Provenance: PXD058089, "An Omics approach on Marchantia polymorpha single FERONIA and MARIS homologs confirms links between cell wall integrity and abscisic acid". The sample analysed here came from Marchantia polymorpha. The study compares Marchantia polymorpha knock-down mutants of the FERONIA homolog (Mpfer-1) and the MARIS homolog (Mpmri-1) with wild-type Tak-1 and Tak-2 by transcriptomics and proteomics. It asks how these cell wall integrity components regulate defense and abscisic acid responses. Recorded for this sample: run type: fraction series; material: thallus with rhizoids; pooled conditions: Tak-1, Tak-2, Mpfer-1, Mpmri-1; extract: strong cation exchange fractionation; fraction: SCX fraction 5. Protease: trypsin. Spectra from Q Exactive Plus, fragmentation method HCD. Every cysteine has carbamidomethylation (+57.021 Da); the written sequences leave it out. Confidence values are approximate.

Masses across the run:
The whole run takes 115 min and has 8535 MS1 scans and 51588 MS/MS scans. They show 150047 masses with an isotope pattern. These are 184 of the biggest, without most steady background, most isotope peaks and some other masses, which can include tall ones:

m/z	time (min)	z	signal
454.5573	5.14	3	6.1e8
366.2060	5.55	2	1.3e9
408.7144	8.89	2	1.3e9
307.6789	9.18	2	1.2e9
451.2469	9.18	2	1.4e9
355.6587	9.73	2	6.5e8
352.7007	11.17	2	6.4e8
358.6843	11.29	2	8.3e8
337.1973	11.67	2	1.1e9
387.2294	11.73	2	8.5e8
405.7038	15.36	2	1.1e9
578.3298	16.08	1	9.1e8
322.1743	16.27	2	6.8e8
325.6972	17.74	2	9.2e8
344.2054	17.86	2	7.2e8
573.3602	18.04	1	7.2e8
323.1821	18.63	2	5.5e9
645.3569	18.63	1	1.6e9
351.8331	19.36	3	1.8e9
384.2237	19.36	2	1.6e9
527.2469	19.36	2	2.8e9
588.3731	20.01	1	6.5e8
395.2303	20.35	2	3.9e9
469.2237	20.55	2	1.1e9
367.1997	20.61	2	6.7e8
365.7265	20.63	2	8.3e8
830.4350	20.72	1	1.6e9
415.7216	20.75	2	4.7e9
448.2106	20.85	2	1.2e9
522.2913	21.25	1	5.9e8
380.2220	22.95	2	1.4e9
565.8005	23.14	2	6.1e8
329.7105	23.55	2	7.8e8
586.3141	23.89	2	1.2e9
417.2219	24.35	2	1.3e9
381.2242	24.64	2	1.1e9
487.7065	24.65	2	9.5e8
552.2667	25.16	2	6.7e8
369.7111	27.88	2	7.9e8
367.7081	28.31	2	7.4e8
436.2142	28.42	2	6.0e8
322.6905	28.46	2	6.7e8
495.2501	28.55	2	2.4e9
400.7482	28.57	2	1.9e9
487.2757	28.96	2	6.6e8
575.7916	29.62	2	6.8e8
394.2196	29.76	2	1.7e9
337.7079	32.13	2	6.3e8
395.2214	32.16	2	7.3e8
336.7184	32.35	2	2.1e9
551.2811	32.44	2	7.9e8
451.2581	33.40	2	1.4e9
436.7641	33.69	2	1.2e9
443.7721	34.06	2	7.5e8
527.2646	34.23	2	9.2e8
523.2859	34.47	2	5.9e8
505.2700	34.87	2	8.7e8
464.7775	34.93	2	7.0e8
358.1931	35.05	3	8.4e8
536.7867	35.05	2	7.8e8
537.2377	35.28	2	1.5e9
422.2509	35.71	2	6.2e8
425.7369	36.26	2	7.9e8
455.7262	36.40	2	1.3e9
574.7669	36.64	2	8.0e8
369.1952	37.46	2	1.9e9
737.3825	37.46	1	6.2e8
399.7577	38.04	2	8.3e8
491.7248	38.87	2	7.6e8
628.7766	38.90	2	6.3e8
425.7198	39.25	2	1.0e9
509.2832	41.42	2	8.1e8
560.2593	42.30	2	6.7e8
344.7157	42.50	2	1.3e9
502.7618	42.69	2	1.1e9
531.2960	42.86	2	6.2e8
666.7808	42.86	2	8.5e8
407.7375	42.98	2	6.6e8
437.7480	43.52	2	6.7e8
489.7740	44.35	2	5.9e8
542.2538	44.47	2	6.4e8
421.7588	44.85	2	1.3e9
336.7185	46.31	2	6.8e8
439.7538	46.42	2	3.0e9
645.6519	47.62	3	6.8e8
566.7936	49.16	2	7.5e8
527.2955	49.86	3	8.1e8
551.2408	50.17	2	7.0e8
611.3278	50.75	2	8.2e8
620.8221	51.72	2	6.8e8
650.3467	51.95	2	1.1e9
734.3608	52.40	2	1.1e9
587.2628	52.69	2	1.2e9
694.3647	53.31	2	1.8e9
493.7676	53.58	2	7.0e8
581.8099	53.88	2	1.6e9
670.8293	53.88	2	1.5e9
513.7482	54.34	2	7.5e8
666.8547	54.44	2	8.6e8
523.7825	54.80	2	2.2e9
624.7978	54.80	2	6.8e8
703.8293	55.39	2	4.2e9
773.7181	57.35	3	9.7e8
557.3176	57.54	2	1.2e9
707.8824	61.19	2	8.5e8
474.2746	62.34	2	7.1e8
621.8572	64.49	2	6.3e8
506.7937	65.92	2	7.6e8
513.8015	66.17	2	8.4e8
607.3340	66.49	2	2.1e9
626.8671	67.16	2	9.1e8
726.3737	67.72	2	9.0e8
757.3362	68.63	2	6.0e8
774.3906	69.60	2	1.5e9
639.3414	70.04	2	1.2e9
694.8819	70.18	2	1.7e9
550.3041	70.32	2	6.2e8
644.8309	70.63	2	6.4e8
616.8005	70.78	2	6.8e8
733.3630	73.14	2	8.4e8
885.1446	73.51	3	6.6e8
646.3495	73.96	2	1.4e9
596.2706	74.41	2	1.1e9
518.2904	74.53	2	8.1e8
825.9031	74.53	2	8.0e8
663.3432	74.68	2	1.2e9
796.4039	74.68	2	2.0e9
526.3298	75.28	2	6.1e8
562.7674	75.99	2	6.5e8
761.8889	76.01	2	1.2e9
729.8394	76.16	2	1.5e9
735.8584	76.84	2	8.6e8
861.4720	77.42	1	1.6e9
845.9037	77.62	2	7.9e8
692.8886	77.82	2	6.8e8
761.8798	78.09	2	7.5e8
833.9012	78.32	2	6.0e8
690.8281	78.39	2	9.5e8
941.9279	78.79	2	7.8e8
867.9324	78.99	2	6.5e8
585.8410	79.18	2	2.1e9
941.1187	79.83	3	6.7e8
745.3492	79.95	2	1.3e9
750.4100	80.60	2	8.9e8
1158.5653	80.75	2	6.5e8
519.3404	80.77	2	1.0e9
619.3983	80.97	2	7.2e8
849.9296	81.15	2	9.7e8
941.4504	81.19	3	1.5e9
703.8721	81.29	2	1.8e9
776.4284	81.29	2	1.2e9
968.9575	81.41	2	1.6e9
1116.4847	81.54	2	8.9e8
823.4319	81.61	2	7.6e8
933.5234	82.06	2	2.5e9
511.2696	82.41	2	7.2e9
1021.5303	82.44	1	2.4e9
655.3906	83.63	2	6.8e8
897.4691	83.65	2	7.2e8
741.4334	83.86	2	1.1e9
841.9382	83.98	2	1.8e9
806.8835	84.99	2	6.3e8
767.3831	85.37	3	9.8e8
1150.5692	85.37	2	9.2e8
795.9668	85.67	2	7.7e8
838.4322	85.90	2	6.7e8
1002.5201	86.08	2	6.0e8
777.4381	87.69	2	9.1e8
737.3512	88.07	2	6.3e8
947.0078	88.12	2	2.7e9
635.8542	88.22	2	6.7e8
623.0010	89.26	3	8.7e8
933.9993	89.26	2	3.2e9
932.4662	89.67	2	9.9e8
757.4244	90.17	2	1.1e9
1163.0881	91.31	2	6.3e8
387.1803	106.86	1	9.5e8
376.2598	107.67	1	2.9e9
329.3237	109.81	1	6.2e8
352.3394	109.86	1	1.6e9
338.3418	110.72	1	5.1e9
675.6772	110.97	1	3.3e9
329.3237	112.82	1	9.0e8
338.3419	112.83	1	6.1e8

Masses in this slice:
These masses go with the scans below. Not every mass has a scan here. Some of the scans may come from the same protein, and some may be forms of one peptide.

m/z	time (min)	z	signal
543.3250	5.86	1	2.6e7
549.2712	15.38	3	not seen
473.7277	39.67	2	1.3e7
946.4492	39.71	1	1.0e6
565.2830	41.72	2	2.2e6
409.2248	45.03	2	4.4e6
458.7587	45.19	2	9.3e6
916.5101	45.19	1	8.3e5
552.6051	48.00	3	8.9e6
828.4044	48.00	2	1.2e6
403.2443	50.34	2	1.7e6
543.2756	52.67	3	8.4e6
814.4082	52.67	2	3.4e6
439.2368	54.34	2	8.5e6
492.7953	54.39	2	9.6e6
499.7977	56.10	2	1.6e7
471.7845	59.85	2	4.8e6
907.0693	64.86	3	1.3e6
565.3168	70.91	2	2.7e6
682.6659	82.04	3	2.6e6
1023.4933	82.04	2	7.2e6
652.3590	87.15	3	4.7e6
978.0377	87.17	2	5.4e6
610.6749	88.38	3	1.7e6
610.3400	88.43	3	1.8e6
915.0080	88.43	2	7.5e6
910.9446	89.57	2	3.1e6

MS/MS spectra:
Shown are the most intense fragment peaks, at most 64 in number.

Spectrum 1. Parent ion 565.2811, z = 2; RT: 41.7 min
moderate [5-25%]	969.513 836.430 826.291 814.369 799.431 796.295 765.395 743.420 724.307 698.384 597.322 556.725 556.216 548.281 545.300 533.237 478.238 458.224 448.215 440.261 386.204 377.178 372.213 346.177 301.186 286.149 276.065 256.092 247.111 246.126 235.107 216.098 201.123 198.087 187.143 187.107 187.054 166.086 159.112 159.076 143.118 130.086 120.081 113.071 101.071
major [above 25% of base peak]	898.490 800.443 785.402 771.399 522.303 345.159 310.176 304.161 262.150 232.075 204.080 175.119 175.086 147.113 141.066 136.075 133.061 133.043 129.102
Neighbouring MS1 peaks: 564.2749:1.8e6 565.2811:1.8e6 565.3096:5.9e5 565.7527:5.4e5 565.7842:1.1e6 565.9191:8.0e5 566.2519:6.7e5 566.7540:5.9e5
Top candidate: CALSTTSVYK
Chance of being right: 99%
Protein: Protein MEMO1 (Mp_1g23300, A0AAF6ATE8)
Interpreted peaks: 204.080 -> a2; 232.075 -> b2; 785.402 -> y7; 898.490 -> y8; 147.113 -> y1; 129.102 -> y1-H2O; 136.075 -> immonium Y; 345.159 -> b3; 310.176 -> y2; 133.043 -> a1; 130.086 -> y1-NH3; 597.322 -> y5; 533.237 -> b5

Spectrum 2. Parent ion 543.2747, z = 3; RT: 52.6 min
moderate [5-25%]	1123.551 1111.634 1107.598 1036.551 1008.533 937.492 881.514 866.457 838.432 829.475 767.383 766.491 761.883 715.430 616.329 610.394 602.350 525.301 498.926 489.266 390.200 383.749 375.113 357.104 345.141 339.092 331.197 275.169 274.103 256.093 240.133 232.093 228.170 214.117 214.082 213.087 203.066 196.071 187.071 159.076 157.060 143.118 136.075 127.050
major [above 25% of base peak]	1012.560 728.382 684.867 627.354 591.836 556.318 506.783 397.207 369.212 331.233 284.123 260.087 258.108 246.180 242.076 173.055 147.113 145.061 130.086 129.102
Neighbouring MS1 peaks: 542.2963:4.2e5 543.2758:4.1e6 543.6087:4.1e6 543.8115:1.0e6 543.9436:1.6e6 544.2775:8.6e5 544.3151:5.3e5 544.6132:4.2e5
Top candidate: DGSDAAVMDRPPAVVK
Chance of being right: 99%
Protein: Uncharacterized protein (AXG93_1130s1460, A0A176VHK2)
Interpreted peaks: 591.836 -> y11²⁺; 627.354 -> y12²⁺; 173.055 -> b2; 147.113 -> y1; 556.318 -> y10²⁺; 684.867 -> y13²⁺; 145.061 -> a2; 129.102 -> y1-H2O; 246.180 -> y2; 506.783 -> y9²⁺; 728.382 -> y14²⁺; 130.086 -> y1-NH3; 1012.560 -> y9; 242.076 -> b3-H2O; 258.108 -> internal DAA; 260.087 -> b3; 357.104 -> b4-H2O; 274.103 -> internal SDA; 187.071 -> internal DA; 203.066 -> internal SD; 232.093 -> a3; 159.076 -> internal DA-CO; 610.394 -> y6; 375.113 -> b4; 1111.634 -> y10; 383.749 -> y7²⁺; 881.514 -> y8; 345.141 -> internal SDAA; 766.491 -> y7; 256.093 -> internal SDA-H2O; 228.170 -> y2-H2O

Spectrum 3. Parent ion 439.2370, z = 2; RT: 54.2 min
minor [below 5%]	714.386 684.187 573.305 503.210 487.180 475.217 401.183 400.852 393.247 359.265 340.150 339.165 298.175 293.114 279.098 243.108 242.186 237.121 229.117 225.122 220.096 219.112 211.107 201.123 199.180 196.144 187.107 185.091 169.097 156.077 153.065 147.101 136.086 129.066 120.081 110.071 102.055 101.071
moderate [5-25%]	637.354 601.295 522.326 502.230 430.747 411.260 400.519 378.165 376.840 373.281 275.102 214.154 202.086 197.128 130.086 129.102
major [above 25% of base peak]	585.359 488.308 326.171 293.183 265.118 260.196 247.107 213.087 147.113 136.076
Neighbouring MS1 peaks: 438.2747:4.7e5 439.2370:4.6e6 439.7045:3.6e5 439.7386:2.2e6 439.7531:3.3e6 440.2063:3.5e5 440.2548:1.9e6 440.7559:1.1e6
Top candidate: EYPDLIK
Chance of being right: 85%
Protein: Uncharacterized protein (AXG93_1130s1460, A0A176VHK2)
Interpreted peaks: 585.359 -> y5; 293.183 -> y5²⁺; 136.076 -> immonium Y; 326.171 -> internal PDL; 265.118 -> a2; 147.113 -> y1; 213.087 -> internal PD; 260.196 -> y2; 488.308 -> y4; 130.086 -> y1-NH3; 129.102 -> y1-H2O; 373.281 -> y3; 275.102 -> b2-H2O; 487.180 -> b4-H2O; 185.091 -> internal PD-CO; 229.117 -> internal DL; 242.186 -> y2-H2O; 102.055 -> a1; 201.123 -> internal DL-CO; 293.114 -> b2

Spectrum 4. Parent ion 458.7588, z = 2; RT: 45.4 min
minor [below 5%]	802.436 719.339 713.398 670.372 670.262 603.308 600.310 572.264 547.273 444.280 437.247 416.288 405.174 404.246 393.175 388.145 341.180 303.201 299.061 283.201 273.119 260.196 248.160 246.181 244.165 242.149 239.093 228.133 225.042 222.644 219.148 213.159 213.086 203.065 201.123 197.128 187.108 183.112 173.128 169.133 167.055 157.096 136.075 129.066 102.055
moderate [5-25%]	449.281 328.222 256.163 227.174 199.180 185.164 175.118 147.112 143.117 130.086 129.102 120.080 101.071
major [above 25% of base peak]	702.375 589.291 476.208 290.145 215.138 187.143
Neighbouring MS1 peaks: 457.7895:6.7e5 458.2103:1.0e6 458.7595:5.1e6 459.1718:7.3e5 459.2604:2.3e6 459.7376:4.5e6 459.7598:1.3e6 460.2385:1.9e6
Top candidate: TLIIADDR
Chance of being right: 99%
Protein: Uncharacterized protein (AXG93_1130s1460, A0A176VHK2)
Interpreted peaks: 187.143 -> a2; 702.375 -> y6; 215.138 -> b2; 589.291 -> y5; 290.145 -> y2; 476.208 -> y4; 175.118 -> y1; 199.180 -> internal LI-CO; 227.174 -> internal LI; 328.222 -> b3; 405.174 -> y3; 197.128 -> b2-H2O; 273.119 -> y2-NH3; 572.264 -> y5-NH3; 388.145 -> y3-NH3

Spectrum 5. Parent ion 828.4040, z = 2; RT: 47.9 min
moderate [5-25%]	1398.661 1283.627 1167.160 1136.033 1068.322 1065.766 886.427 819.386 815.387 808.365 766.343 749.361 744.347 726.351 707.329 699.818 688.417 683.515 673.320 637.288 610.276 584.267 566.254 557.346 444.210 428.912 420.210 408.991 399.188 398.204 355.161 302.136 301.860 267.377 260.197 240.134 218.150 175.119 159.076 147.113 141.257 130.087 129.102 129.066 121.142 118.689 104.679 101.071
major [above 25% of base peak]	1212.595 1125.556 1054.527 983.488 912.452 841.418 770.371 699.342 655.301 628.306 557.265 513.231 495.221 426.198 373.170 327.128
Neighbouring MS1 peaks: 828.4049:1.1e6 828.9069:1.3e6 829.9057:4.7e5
Top candidate: ASVDASAAAAAAAAHSDAK
Chance of being right: 99%
Protein: Uncharacterized protein (AXG93_1217s1190, A0A176VT34)
Interpreted peaks: 1054.527 -> y12; 983.488 -> y11; 912.452 -> y10; 1212.595 -> y14; 841.418 -> y9; 770.371 -> y8; 1125.556 -> y13; 628.306 -> y6; 513.231 -> b6-H2O; 557.265 -> y5; 699.342 -> y7; 655.301 -> b8-H2O; 373.170 -> b4; 426.198 -> b5-H2O; 584.267 -> b7-H2O; 1283.627 -> y15; 1398.661 -> y16; 218.150 -> y2; 159.076 -> b2; 147.113 -> y1; 744.347 -> b9; 819.386 -> p-H2O²⁺; 420.210 -> y4; 129.102 -> y1-H2O; 240.134 -> b3-H2O; 815.387 -> b10; 444.210 -> b5; 726.351 -> b9-H2O; 355.161 -> b4-H2O; 673.320 -> b8; 886.427 -> b11; 749.361 -> y17²⁺; 302.136 -> internal SVD; 130.087 -> y1-NH3

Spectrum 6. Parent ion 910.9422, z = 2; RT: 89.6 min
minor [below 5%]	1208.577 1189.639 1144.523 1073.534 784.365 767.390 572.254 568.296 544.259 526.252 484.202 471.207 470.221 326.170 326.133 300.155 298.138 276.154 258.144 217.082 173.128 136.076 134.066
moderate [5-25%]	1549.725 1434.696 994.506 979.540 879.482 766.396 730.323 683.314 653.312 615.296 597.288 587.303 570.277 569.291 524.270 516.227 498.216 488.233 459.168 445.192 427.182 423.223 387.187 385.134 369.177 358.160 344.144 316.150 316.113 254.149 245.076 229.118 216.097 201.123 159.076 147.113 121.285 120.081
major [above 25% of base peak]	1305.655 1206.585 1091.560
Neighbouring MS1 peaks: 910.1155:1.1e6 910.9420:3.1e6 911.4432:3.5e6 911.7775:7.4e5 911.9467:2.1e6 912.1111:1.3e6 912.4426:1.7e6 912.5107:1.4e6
Top candidate: ASLDEVDPDLLETFEK
Chance of being right: 99%
Protein: Uncharacterized protein (AXG93_1130s1460, A0A176VHK2)
Interpreted peaks: 1091.560 -> y9; 1206.585 -> y10; 1305.655 -> y11; 245.076 -> internal DE; 254.149 -> b3-H2O; 387.187 -> b4; 516.227 -> b5; 524.270 -> y4; 159.076 -> b2; 653.312 -> y5; 229.118 -> internal LD; 1549.725 -> y13; 766.396 -> y6; 316.150 -> internal SLD; 498.216 -> b5-H2O; 344.144 -> internal DEV; 358.160 -> internal LDE; 879.482 -> y7; 201.123 -> internal SL; 1434.696 -> y12; 423.223 -> y3; 597.288 -> b6-H2O; 730.323 -> b7; 369.177 -> b4-H2O; 445.192 -> internal SLDE; 147.113 -> y1; 488.233 -> a5; 587.303 -> a6; 427.182 -> internal VDPD; 994.506 -> y8; 615.296 -> b6; 120.081 -> immonium F; 459.168 -> internal DEVD; 217.082 -> internal DE-CO; 326.170 -> internal PDL; 173.128 -> internal SL-CO; 326.133 -> internal DEV-H2O; 258.144 -> y2-H2O; 298.138 -> internal SLD-H2O; 276.154 -> y2; 568.296 -> internal PDLLE

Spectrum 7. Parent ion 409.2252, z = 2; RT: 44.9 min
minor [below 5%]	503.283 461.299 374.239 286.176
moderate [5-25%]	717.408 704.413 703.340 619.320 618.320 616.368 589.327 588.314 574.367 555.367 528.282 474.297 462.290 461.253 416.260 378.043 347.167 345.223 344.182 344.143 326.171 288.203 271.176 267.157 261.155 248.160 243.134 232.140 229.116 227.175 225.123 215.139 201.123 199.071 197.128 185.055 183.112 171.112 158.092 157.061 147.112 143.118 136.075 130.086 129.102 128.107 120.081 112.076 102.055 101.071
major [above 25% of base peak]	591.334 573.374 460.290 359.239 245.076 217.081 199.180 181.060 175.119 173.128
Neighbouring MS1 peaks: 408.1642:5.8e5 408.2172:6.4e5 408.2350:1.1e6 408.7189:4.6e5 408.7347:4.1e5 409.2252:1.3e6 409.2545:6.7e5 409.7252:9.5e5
Top candidate: DELTALR
Chance of being right: 98%
Protein: Uncharacterized protein (AXG93_3911s1290, A0A176W323)
Interpreted peaks: 217.081 -> a2; 573.374 -> y5; 460.290 -> y4; 245.076 -> b2; 175.119 -> y1; 359.239 -> y3; 215.139 -> internal LT; 288.203 -> y2; 197.128 -> internal LT-H2O; 102.055 -> immonium E; 243.134 -> internal EL; 555.367 -> y5-H2O; 158.092 -> y1-NH3; 271.176 -> y2-NH3; 225.123 -> internal EL-H2O; 344.182 -> internal ELT; 326.171 -> internal ELT-H2O; 286.176 -> internal LTA
Another precursor seems to contribute: VTLELGGK, 2+, precursor 408.75. Ions: 147.112 -> y1; 201.123 -> b2; 261.155 -> y3; 374.239 -> y4; 503.283 -> y5; 616.368 -> y6; 717.408 -> y7

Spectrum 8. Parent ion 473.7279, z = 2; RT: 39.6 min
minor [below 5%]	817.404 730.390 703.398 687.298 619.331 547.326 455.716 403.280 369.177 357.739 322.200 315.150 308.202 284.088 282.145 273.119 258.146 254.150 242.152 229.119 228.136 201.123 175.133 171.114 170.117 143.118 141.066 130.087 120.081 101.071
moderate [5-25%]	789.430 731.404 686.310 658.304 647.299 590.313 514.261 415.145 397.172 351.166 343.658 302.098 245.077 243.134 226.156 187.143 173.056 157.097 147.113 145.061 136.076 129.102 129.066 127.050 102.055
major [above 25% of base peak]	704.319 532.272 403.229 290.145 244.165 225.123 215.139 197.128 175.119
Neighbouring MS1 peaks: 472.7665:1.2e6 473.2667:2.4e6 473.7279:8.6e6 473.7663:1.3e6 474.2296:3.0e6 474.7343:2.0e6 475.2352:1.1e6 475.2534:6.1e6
Top candidate: ELGDELDR
Chance of being right: 99%
Protein: Protein MEMO1 (Mp_1g23300, A0AAF6ATE8)
Interpreted peaks: 704.319 -> y6; 215.139 -> a2; 532.272 -> y4; 403.229 -> y3; 175.119 -> y1; 225.123 -> b2-H2O; 290.145 -> y2; 173.056 -> internal GD; 514.261 -> y4-H2O; 647.299 -> y5; 397.172 -> b4-H2O; 302.098 -> internal GDE; 686.310 -> y6-H2O; 102.055 -> a1; 145.061 -> internal GD-CO; 243.134 -> b2; 245.077 -> internal DE; 343.658 -> y6-H2O²⁺; 817.404 -> y7; 171.114 -> internal LG; 273.119 -> y2-NH3; 282.145 -> b3-H2O; 229.119 -> internal LD; 284.088 -> internal GDE-H2O; 315.150 -> y5-H2O²⁺; 143.118 -> internal LG-CO; 687.298 -> y6-NH3; 201.123 -> internal LD-CO

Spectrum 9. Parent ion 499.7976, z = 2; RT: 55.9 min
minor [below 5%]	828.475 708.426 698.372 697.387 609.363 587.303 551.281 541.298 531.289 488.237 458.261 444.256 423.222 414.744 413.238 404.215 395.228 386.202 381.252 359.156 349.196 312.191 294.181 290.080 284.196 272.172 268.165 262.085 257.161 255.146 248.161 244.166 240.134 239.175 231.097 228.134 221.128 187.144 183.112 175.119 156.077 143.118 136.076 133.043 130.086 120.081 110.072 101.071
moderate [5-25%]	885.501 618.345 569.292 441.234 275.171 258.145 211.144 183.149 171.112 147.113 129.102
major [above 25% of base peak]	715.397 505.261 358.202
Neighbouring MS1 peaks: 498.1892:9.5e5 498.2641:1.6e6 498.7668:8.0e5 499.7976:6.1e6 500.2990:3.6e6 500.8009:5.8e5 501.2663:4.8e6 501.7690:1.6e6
Top candidate: LGIPITEQK
Chance of being right: 99%
Protein: Uncharacterized protein (AXG93_1130s1460, A0A176VHK2)
Interpreted peaks: 715.397 -> y6; 358.202 -> y6²⁺; 505.261 -> y4; 183.149 -> internal IP-CO; 171.112 -> b2; 275.171 -> y2; 618.345 -> y5; 211.144 -> internal IP; 441.234 -> internal PITE; 569.292 -> internal PITEQ; 885.501 -> y8; 129.102 -> y1-H2O; 147.113 -> y1; 258.145 -> y2-NH3; 284.196 -> b3; 386.202 -> y3-H2O; 143.118 -> a2; 404.215 -> y3; 257.161 -> y2-H2O; 359.156 -> internal TEQ; 697.387 -> y6-H2O; 130.086 -> y1-NH3; 312.191 -> internal PIT; 101.071 -> immonium Q; 349.196 -> y6-H2O²⁺; 698.372 -> y6-NH3; 414.744 -> y7²⁺; 231.097 -> internal TE; 828.475 -> y7; 294.181 -> internal PIT-H2O; 488.237 -> y4-NH3; 268.165 -> internal GIP; 381.252 -> b4

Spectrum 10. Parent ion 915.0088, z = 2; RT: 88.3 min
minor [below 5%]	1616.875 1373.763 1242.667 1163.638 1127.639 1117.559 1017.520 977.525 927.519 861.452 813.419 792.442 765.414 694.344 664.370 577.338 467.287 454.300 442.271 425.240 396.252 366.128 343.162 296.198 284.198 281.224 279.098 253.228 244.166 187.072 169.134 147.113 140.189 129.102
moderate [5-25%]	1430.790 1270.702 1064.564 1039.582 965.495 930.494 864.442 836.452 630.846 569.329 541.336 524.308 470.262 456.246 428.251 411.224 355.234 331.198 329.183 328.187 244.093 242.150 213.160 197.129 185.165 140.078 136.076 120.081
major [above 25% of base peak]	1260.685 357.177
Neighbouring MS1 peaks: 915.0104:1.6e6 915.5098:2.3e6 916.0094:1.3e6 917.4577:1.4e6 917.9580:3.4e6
Top candidate: LVDAGLPVVEATSFVSPK
Chance of being right: 99%
Protein: hydroxymethylglutaryl-CoA lyase (AXG93_2587s1620, A0A176WQR0)
Interpreted peaks: 1260.685 -> y12; 357.177 -> internal DAGL; 456.246 -> b5; 244.093 -> internal DAG; 328.187 -> b3; 185.165 -> a2; 541.336 -> a6; 1064.564 -> y10; 630.846 -> y12²⁺; 965.495 -> y9; 569.329 -> b6; 242.150 -> internal AGL; 331.198 -> y3; 213.160 -> b2; 197.129 -> internal PV; 1430.790 -> y14; 428.251 -> a5; 836.452 -> y8; 120.081 -> immonium F; 169.134 -> internal PV-CO; 425.240 -> internal PVVE; 244.166 -> y2; 765.414 -> y7; 129.102 -> y1-H2O; 296.198 -> internal PVV; 1242.667 -> y12-H2O; 147.113 -> y1; 664.370 -> y6; 1163.638 -> y11; 1373.763 -> y13; 577.338 -> y5; 343.162 -> internal VDAG; 187.072 -> internal DA

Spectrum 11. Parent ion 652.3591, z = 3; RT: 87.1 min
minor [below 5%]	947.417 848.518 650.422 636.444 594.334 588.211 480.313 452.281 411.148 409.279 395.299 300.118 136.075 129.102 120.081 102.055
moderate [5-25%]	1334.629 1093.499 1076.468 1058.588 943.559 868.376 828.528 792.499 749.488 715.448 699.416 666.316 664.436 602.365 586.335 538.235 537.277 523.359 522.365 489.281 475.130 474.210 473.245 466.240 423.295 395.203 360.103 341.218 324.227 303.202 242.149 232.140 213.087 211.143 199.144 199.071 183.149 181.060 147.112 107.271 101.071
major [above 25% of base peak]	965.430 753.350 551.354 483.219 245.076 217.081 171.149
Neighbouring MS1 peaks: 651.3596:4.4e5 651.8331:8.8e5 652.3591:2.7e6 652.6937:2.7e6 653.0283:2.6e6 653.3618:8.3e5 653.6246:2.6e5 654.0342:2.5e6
Top candidate: VVPILVGALQPDSEAAYGR
Chance of being right: 99%
Protein: Protein MEMO1 (Mp_1g23300, A0AAF6ATE8)
Interpreted peaks: 965.430 -> y9; 551.354 -> internal PILVGA; 217.081 -> internal SE; 483.219 -> y9²⁺; 171.149 -> a2; 753.350 -> y7; 324.227 -> internal PIL; 537.277 -> y5; 101.071 -> immonium Q; 211.143 -> internal PI; 242.149 -> internal LQ; 199.144 -> b2; 183.149 -> internal PI-CO; 423.295 -> internal VPIL; 213.087 -> internal PD; 466.240 -> y4; 868.376 -> y8; 395.203 -> y3; 522.365 -> b5; 1334.629 -> y13; 666.316 -> y6; 199.071 -> internal SE-H2O; 474.210 -> y9-H2O²⁺; 749.488 -> b8; 341.218 -> internal LVGA; 1076.468 -> y10-NH3; 232.140 -> y2; 102.055 -> immonium E; 136.075 -> immonium Y; 947.417 -> y9-H2O; 300.118 -> internal PDS; 409.279 -> b4

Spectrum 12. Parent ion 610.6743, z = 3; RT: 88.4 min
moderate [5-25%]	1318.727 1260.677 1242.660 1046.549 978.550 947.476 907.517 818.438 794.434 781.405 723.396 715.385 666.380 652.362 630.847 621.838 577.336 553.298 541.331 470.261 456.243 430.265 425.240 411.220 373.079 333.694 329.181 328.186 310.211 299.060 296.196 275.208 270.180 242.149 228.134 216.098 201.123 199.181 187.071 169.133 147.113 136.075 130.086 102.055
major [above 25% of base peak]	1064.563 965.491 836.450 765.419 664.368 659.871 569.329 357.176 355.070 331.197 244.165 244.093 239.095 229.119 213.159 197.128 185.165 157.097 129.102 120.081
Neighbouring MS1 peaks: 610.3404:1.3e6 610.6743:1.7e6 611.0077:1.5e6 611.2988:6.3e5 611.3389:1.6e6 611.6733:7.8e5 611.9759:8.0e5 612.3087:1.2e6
Top candidate: LVDAGLPVVEATSFVSPK isolated at M+1
Chance of being right: 99%
Protein: hydroxymethylglutaryl-CoA lyase (AXG93_2587s1620, A0A176WQR0)
Interpreted peaks: 185.165 -> a2; 765.419 -> y7; 331.197 -> y3; 129.102 -> y1-H2O; 965.491 -> y9; 836.450 -> y8; 244.093 -> internal DAG; 244.165 -> y2; 664.368 -> y6; 569.329 -> b6; 213.159 -> b2; 197.128 -> internal PV; 120.081 -> immonium F; 1064.563 -> y10; 157.097 -> y3-H2O²⁺; 357.176 -> internal DAGL; 229.119 -> internal VE; 102.055 -> immonium E; 425.240 -> internal PVVE; 147.113 -> y1; 169.133 -> internal PV-CO; 296.196 -> internal PVV; 456.243 -> b5; 1260.677 -> y12; 577.336 -> y5; 201.123 -> internal VE-CO; 328.186 -> b3; 630.847 -> y12²⁺; 430.265 -> y4; 621.838 -> y12-H2O²⁺; 947.476 -> y9-H2O; 541.331 -> a6; 666.380 -> b7; 1242.660 -> y12-H2O; 130.086 -> y1-NH3; 187.071 -> internal DA; 1046.549 -> y10-H2O; 818.438 -> y8-H2O; 310.211 -> internal LPV; 242.149 -> internal AGL

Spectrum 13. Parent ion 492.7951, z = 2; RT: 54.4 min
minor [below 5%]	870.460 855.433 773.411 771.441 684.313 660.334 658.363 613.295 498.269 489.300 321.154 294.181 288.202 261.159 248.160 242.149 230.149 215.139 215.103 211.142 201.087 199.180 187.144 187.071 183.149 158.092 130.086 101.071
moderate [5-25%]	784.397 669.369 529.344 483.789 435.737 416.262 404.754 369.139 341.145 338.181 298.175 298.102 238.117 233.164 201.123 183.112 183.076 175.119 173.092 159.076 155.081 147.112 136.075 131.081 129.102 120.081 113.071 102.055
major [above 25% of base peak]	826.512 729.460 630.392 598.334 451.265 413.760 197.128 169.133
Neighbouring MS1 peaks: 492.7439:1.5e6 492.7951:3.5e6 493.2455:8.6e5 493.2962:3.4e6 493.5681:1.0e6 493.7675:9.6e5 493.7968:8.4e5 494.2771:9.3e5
Top candidate: GTPVTIQIR
Chance of being right: 99%
Protein: C-terminal processing peptidase (Mp_7g16940, A0AAF6C0K3)
Interpreted peaks: 630.392 -> y5; 413.760 -> y7²⁺; 729.460 -> y6; 826.512 -> y7; 175.119 -> y1; 404.754 -> y7-H2O²⁺; 529.344 -> y4; 131.081 -> a2; 159.076 -> b2; 416.262 -> y3; 298.175 -> internal TPV; 238.117 -> b3-H2O; 483.789 -> p-H2O²⁺; 101.071 -> immonium Q; 288.202 -> y2; 158.092 -> y1-NH3
Another precursor seems to contribute: EADAFLYR, 2+, precursor 492.74. Ions: 201.087 -> b2; 338.181 -> y2; 451.265 -> y3; 598.334 -> y4; 669.369 -> y5; 784.397 -> y6; 855.433 -> y7

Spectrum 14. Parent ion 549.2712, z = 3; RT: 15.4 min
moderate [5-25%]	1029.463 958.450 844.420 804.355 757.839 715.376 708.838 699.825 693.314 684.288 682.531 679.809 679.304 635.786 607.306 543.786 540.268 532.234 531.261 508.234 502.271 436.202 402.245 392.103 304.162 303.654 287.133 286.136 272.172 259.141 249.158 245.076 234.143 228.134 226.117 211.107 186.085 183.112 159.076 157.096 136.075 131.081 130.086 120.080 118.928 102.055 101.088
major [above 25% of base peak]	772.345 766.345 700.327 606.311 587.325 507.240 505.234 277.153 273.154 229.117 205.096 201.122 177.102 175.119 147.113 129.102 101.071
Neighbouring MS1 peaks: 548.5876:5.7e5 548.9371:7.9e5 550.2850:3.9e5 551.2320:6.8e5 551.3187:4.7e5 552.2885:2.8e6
Top candidate: LDESNKNEQGQVQR isolated at M+1
Chance of being right: 99%
Protein: Macrophage erythroblast attacher (AXG93_1480s1090, A0A176W0V9)
Interpreted peaks: 175.119 -> y1; 587.325 -> y5; 201.122 -> a2; 766.345 -> y13²⁺; 229.117 -> b2; 101.071 -> immonium Q; 700.327 -> y12-NH3²⁺; 757.839 -> y13-NH3²⁺; 708.838 -> y12²⁺; 958.450 -> y8; 715.376 -> y6; 102.055 -> immonium E; 402.245 -> y3; 844.420 -> y7; 543.786 -> y9²⁺; 211.107 -> b2-H2O; 699.825 -> y12-H2O²⁺

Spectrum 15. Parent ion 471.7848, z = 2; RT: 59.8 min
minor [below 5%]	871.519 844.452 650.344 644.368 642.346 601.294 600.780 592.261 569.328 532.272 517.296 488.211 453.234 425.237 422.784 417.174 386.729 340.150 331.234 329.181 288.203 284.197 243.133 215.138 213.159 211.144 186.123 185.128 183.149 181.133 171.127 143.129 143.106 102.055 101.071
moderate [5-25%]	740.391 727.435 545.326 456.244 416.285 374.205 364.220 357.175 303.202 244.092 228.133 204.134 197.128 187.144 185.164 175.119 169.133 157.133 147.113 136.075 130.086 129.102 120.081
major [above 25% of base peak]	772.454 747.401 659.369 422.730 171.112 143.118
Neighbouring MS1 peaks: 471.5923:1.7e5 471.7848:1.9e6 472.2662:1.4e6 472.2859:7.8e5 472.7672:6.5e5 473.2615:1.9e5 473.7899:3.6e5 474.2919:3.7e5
Top candidate: AVLNELVGK
Chance of being right: 99%
Protein: Mitochondrial import inner membrane translocase subunit (Mp_3g04200, A0AAF6AXB0)
Interpreted peaks: 143.118 -> a2; 772.454 -> y7; 171.112 -> b2; 659.369 -> y6; 357.175 -> internal LNE; 204.134 -> y2; 303.202 -> y3; 129.102 -> y1-H2O; 147.113 -> y1; 228.133 -> internal LN; 545.326 -> y5; 456.244 -> internal VLNE; 416.285 -> y4; 244.092 -> internal NE; 185.164 -> internal VL-CO; 130.086 -> y1-NH3; 186.123 -> y2-H2O; 215.138 -> internal EL-CO; 642.346 -> y6-NH3; 213.159 -> internal VL; 102.055 -> immonium E; 284.197 -> b3; 871.519 -> y8; 386.729 -> y7²⁺; 243.133 -> internal EL
Another precursor seems to contribute: VPPGFDALK, 2+, precursor 472.27. Ions: 197.128 -> b2; 331.234 -> y3; 650.344 -> y6; 747.401 -> y7; 844.452 -> y8

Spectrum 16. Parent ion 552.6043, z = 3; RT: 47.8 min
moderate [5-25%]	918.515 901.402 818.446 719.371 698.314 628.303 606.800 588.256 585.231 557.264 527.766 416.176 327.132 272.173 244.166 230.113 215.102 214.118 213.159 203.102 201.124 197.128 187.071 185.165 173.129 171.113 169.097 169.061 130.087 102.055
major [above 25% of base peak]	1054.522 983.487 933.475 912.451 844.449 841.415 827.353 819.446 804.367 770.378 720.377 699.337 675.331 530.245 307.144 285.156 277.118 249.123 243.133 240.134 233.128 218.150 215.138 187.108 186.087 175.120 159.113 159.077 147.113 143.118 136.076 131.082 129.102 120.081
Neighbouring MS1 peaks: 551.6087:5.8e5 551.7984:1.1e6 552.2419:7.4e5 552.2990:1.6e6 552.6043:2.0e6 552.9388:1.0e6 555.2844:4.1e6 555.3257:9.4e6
The same neutral mass as scan 5, at another charge and at about the same time. The peaks in common include that scan's y5, y6, y7, y8, y9, y10, y11 and y12.
Top candidate: ASVDASAAAAAAAAHSDAK
Chance of being right: 99%
Protein: Uncharacterized protein (AXG93_1217s1190, A0A176VT34)
Interpreted peaks: 159.077 -> b2; 912.451 -> y10; 841.415 -> y9; 770.378 -> y8; 983.487 -> y11; 147.113 -> y1; 131.082 -> a2; 240.134 -> b3-H2O; 129.102 -> y1-H2O; 285.156 -> internal AAAA; 699.337 -> y7; 218.150 -> y2; 1054.522 -> y12; 130.087 -> y1-NH3; 214.118 -> internal AAA; 230.113 -> internal ASA; 628.303 -> y6; 557.264 -> y5; 527.766 -> y12²⁺; 201.124 -> y2-NH3; 606.800 -> y14²⁺

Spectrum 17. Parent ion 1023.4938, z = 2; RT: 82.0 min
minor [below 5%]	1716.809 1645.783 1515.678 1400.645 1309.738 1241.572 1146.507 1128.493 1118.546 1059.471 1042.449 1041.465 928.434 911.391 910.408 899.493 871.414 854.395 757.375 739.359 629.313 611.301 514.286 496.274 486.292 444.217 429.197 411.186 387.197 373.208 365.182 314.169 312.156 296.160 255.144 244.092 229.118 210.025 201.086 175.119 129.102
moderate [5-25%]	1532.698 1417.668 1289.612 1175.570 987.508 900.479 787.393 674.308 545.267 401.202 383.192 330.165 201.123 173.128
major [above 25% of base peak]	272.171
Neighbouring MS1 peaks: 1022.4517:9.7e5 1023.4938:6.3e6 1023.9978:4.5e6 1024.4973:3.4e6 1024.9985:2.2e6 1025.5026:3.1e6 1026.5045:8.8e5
Top candidate: SIEALDQNGMSIIETGDPR
Chance of being right: 99%
Protein: Protein MEMO1 (Mp_1g23300, A0AAF6ATE8)
Interpreted peaks: 272.171 -> y2; 401.202 -> b4; 1532.698 -> y14; 674.308 -> y6; 201.123 -> b2; 1175.570 -> y11; 787.393 -> y7; 173.128 -> a2; 987.508 -> y9; 330.165 -> b3; 1289.612 -> y12; 545.267 -> y5; 383.192 -> b4-H2O; 1417.668 -> y13; 900.479 -> y8; 444.217 -> y4; 175.119 -> y1; 201.086 -> internal EA; 1645.783 -> y15; 514.286 -> b5; 429.197 -> internal EALD; 1118.546 -> y10; 1400.645 -> y13-NH3; 496.274 -> b5-H2O; 1515.678 -> y14-NH3; 314.169 -> internal IEA; 629.313 -> b6; 1716.809 -> y16; 486.292 -> a5; 928.434 -> b9; 244.092 -> internal DQ; 255.144 -> y2-NH3; 611.301 -> b6-H2O; 757.375 -> b7; 312.156 -> b3-H2O; 1128.493 -> b11-H2O; 1059.471 -> b10; 296.160 -> internal IEA-H2O; 854.395 -> b8-NH3; 871.414 -> b8; 1241.572 -> b12-H2O; 229.118 -> internal LD; 1041.465 -> b10-H2O; 1146.507 -> b11; 387.197 -> y3; 373.208 -> a4; 1042.449 -> b10-NH3; 739.359 -> b7-H2O

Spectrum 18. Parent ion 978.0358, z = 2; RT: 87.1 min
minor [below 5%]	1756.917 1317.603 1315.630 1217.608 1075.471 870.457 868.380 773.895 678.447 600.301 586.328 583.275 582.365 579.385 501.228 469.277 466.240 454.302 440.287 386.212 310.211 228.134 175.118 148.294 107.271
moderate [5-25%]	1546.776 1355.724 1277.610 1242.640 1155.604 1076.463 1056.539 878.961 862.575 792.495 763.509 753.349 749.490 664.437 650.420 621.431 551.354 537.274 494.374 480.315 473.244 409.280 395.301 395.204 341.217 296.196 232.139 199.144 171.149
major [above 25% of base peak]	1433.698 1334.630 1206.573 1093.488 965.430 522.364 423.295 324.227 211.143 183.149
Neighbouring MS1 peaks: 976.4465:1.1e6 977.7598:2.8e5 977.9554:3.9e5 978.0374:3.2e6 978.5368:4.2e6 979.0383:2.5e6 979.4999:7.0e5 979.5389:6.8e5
Same neutral mass as scan 11, at another charge and at about the same time. Shared peaks include that scan's y2, y3, y4, y5, y7, y8, y9 and y13.
Top candidate: VVPILVGALQPDSEAAYGR
Chance of being right: 99%
Protein: Protein MEMO1 (Mp_1g23300, A0AAF6ATE8)
Interpreted peaks: 965.430 -> y9; 1334.630 -> y13; 324.227 -> internal PIL; 423.295 -> internal VPIL; 211.143 -> internal PI; 1093.488 -> y10; 522.364 -> b5; 1206.573 -> y11; 1433.698 -> y14; 183.149 -> internal PI-CO; 753.349 -> y7; 551.354 -> internal PILVGA; 1277.610 -> y12; 878.961 -> y17²⁺; 1546.776 -> y15; 621.431 -> b6; 749.490 -> b8; 409.280 -> b4; 232.139 -> y2; 1076.463 -> y10-NH3; 171.149 -> a2; 296.196 -> b3; 480.315 -> internal PILVG; 862.575 -> b9; 199.144 -> b2; 341.217 -> internal LVGA; 537.274 -> y5; 395.204 -> y3; 466.240 -> y4; 175.118 -> y1; 870.457 -> y17-NH3²⁺; 1756.917 -> y17; 678.447 -> b7; 310.211 -> internal VPI; 1075.471 -> y10-H2O; 228.134 -> internal VGA; 1317.603 -> y13-NH3; 868.380 -> y8; 773.895 -> y15²⁺

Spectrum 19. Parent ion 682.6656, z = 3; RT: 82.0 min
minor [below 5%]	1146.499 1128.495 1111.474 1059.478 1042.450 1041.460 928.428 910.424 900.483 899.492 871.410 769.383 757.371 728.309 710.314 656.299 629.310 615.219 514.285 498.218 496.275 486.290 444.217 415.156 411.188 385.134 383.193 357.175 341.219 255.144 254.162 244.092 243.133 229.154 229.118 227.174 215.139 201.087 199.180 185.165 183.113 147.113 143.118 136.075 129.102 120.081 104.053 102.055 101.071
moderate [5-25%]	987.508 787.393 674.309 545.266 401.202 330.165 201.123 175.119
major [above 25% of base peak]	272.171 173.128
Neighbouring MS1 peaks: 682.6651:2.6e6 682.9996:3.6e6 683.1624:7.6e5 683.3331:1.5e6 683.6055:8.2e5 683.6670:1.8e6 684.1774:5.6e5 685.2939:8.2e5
Same neutral mass as scan 17, in a different charge state and at about the same time. The peaks in common include scan 17's y1, y2, y4, y5, y6, y7, y8 and y9.
Top candidate: SIEALDQNGMSIIETGDPR
Chance of being right: 99%
Protein: Protein MEMO1 (Mp_1g23300, A0AAF6ATE8)
Interpreted peaks: 272.171 -> y2; 173.128 -> a2; 201.123 -> b2; 787.393 -> y7; 674.309 -> y6; 545.266 -> y5; 330.165 -> b3; 987.508 -> y9; 401.202 -> b4; 175.119 -> y1; 243.133 -> internal IE; 104.053 -> immonium M; 928.428 -> b9; 444.217 -> y4; 1128.495 -> b11-H2O; 900.483 -> y8; 215.139 -> internal IE-CO; 514.285 -> b5; 383.193 -> b4-H2O; 201.087 -> internal EA; 255.144 -> y2-NH3; 910.424 -> b9-H2O; 1146.499 -> b11; 629.310 -> b6; 199.180 -> internal II-CO; 102.055 -> immonium E; 415.156 -> internal DQNG; 244.092 -> internal DQ; 496.275 -> b5-H2O; 101.071 -> immonium Q; 486.290 -> a5; 656.299 -> y6-H2O; 769.383 -> y7-H2O; 871.410 -> b8; 1059.478 -> b10; 357.175 -> internal LDQ; 757.371 -> b7; 229.118 -> internal LD; 1042.450 -> b10-NH3; 183.113 -> b2-H2O; 227.174 -> internal II; 254.162 -> y2-H2O; 1041.460 -> b10-H2O

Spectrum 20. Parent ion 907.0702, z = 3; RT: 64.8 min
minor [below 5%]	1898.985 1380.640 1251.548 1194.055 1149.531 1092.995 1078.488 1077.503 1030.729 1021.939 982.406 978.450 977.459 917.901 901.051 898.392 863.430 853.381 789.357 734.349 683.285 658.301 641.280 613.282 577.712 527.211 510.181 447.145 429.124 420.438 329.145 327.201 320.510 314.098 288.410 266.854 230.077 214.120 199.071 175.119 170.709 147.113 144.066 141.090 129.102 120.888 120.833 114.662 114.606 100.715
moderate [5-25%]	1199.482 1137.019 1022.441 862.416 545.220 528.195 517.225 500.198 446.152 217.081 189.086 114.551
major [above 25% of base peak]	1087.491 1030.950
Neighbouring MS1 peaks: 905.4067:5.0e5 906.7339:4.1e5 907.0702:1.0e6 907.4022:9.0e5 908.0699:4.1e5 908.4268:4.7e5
Top candidate: DTDNVLPEEERQEGEDQGLNSMGR isolated at M+1
Chance of being right: 99%
Protein: UDENN domain-containing protein (AXG93_223s1180, A0A176W741)
Interpreted peaks: 1030.950 -> y18²⁺; 1087.491 -> y19²⁺; 545.220 -> b5; 446.152 -> b4; 528.195 -> b5-NH3; 1137.019 -> y20²⁺; 862.416 -> y8; 1022.441 -> y18-NH3²⁺; 217.081 -> b2; 517.225 -> a5; 189.086 -> a2; 641.280 -> b6-NH3; 1078.488 -> y19-H2O²⁺; 1194.055 -> y21²⁺; 982.406 -> y17²⁺; 853.381 -> y15²⁺; 429.124 -> b4-NH3; 658.301 -> b6; 1251.548 -> y22²⁺; 175.119 -> y1; 230.077 -> internal DN; 314.098 -> b3-H2O; 1021.939 -> y18-H2O²⁺; 917.901 -> y16²⁺; 199.071 -> b2-H2O; 329.145 -> internal DNV; 901.051 -> p-NH3³⁺; 734.349 -> y7; 214.120 -> internal NV; 527.211 -> b5-H2O; 327.201 -> internal NVL; 977.459 -> y9

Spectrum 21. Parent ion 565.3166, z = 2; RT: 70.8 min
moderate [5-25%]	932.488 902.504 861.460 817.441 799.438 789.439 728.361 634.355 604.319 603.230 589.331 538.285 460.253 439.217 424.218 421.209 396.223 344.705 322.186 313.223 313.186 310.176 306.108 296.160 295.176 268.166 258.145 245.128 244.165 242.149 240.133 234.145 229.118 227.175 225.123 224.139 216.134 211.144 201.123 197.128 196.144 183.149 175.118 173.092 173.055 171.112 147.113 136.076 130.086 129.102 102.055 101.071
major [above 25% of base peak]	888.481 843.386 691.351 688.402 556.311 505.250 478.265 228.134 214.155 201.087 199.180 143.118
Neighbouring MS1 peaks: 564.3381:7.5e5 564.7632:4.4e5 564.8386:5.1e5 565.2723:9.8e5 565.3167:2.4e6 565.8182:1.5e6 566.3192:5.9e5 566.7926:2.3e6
Top candidate: QLAEPLPFSK
Chance of being right: 99%
Protein: Macrophage erythroblast attacher (AXG93_1480s1090, A0A176W0V9)
Interpreted peaks: 478.265 -> y4; 688.402 -> y6; 556.311 -> p-H2O²⁺; 214.155 -> a2; 888.481 -> y8; 201.087 -> internal AE; 147.113 -> y1; 234.145 -> y2; 296.160 -> b3-NH3; 129.102 -> y1-H2O; 224.139 -> b2-H2O; 242.149 -> b2; 102.055 -> immonium E; 424.218 -> b4-H2O; 634.355 -> b6-H2O; 344.705 -> y6²⁺; 183.149 -> internal PL-CO; 130.086 -> y1-NH3; 799.438 -> y7-H2O; 101.071 -> a1; 211.144 -> internal PL; 313.186 -> b3; 817.441 -> y7; 295.176 -> b3-H2O; 460.253 -> y4-H2O; 245.128 -> internal PF; 216.134 -> y2-H2O; 173.092 -> internal AE-CO; 225.123 -> b2-NH3

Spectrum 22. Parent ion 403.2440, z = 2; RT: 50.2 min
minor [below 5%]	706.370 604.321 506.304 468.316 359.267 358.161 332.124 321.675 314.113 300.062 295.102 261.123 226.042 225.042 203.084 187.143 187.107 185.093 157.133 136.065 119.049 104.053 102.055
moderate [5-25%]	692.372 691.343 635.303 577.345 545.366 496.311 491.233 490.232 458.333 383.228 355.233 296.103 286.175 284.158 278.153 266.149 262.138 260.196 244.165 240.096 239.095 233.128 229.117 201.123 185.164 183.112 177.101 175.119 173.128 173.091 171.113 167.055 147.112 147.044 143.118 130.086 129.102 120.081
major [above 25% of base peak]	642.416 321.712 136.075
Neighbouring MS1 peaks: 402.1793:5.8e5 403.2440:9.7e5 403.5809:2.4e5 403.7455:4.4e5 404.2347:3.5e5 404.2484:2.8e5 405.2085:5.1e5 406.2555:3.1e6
Top candidate: YPSVVLK
Chance of being right: 98%
Protein: Uncharacterized protein (AXG93_1130s1460, A0A176VHK2)
Interpreted peaks: 136.075 -> immonium Y; 321.712 -> y6²⁺; 642.416 -> y6; 129.102 -> y1-H2O; 147.112 -> y1; 545.366 -> y5; 383.228 -> internal PSVV; 130.086 -> y1-NH3; 260.196 -> y2; 284.158 -> internal PSV; 233.128 -> a2; 286.175 -> internal SVV; 458.333 -> y4; 496.311 -> internal PSVVL; 266.149 -> internal PSV-H2O; 187.107 -> internal SV; 359.267 -> y3; 261.123 -> b2; 185.093 -> internal PS

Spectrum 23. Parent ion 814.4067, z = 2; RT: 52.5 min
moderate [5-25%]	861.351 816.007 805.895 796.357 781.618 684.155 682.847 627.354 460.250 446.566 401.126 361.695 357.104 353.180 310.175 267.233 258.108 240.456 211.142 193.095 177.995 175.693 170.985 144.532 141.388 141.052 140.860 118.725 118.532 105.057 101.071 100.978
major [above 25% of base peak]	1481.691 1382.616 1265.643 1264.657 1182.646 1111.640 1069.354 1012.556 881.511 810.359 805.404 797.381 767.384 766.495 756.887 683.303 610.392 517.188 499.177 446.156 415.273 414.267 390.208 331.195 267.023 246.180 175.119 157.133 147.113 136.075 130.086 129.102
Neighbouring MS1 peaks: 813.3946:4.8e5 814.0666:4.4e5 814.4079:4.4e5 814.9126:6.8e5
Same neutral mass as scan 2, in a different charge state and at about the same time. Recurring here: that scan's y1, y2, y6, y7, y8, y9, y10 and y12²⁺.
Top candidate: DGSDAAVMDRPPAVVK
Chance of being right: 99%
Protein: Uncharacterized protein (AXG93_1130s1460, A0A176VHK2)
Interpreted peaks: 1012.556 -> y9; 1111.640 -> y10; 147.113 -> y1; 129.102 -> y1-H2O; 517.188 -> b6; 1182.646 -> y11; 756.887 -> y15²⁺; 246.180 -> y2; 130.086 -> y1-NH3; 1382.616 -> b14; 881.511 -> y8; 766.495 -> y7; 446.156 -> b5; 610.392 -> y6; 683.303 -> b14-NH3²⁺; 1481.691 -> b15; 499.177 -> b6-H2O; 805.404 -> p-H2O²⁺; 805.895 -> p-NH3²⁺; 627.354 -> y12²⁺; 357.104 -> b4-H2O; 258.108 -> internal DAA

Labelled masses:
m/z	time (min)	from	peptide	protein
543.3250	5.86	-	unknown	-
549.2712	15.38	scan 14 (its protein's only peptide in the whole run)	LDESNKNEQGQVQR isolated at M+1	Macrophage erythroblast attacher (A0A176W0V9) (rests on one peptide)
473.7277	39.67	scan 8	ELGDELDR	Protein MEMO1 (A0AAF6ATE8)
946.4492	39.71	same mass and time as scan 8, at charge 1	ELGDELDR	Protein MEMO1 (A0AAF6ATE8)
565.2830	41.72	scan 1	CALSTTSVYK	Protein MEMO1 (A0AAF6ATE8)
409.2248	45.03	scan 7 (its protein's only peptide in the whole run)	DELTALR	Uncharacterized protein (A0A176W323) (rests on one peptide)
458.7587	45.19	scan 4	TLIIADDR	Uncharacterized protein (A0A176VHK2)
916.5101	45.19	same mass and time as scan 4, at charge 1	TLIIADDR	Uncharacterized protein (A0A176VHK2)
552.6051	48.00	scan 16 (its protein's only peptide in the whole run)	ASVDASAAAAAAAAHSDAK	Uncharacterized protein (A0A176VT34) (rests on one peptide)
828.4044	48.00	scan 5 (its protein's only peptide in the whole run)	ASVDASAAAAAAAAHSDAK	Uncharacterized protein (A0A176VT34) (rests on one peptide)
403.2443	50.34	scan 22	YPSVVLK	Uncharacterized protein (A0A176VHK2)
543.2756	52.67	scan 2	DGSDAAVMDRPPAVVK	Uncharacterized protein (A0A176VHK2)
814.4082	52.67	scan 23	DGSDAAVMDRPPAVVK	Uncharacterized protein (A0A176VHK2)
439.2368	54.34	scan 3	EYPDLIK	Uncharacterized protein (A0A176VHK2)
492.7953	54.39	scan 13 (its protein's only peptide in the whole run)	GTPVTIQIR	C-terminal processing peptidase (A0AAF6C0K3) (rests on one peptide)
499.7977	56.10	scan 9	LGIPITEQK	Uncharacterized protein (A0A176VHK2)
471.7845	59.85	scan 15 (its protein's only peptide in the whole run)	AVLNELVGK	Mitochondrial import inner membrane translocase subunit (A0AAF6AXB0) (rests on one peptide)
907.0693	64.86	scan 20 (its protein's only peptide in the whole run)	DTDNVLPEEERQEGEDQGLNSMGR isolated at M+1	UDENN domain-containing protein (A0A176W741) (rests on one peptide)
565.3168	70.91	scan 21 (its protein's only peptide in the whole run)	QLAEPLPFSK	Macrophage erythroblast attacher (A0A176W0V9) (rests on one peptide)
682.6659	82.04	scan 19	SIEALDQNGMSIIETGDPR	Protein MEMO1 (A0AAF6ATE8)
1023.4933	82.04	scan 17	SIEALDQNGMSIIETGDPR	Protein MEMO1 (A0AAF6ATE8)
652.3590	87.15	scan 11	VVPILVGALQPDSEAAYGR	Protein MEMO1 (A0AAF6ATE8)
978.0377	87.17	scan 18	VVPILVGALQPDSEAAYGR	Protein MEMO1 (A0AAF6ATE8)
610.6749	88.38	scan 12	LVDAGLPVVEATSFVSPK isolated at M+1	hydroxymethylglutaryl-CoA lyase (A0A176WQR0)
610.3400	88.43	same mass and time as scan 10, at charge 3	LVDAGLPVVEATSFVSPK	hydroxymethylglutaryl-CoA lyase (A0A176WQR0)
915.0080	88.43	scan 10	LVDAGLPVVEATSFVSPK	hydroxymethylglutaryl-CoA lyase (A0A176WQR0)
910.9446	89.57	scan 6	ASLDEVDPDLLETFEK	Uncharacterized protein (A0A176VHK2)

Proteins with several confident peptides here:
- Scans 1, 8, 11, 17, 18 and 19: 4 peptides of Protein MEMO1 (Mp_1g23300, A0AAF6ATE8). These scans cover residues 18-25, 84-93, 147-165 and 206-224 of its 290 residues.
- Scans 2, 3, 4, 6, 9, 22 and 23: 6 peptides of Uncharacterized protein (AXG93_1130s1460, A0A176VHK2). These scans cover residues 86-101, 198-222, 262-268, 325-332 and 417-423 of its 583 residues.
- Scans 14 and 21: 2 peptides of Macrophage erythroblast attacher (AXG93_1480s1090, A0A176W0V9). These scans cover residues 226-239 and 514-523 of its 589 residues.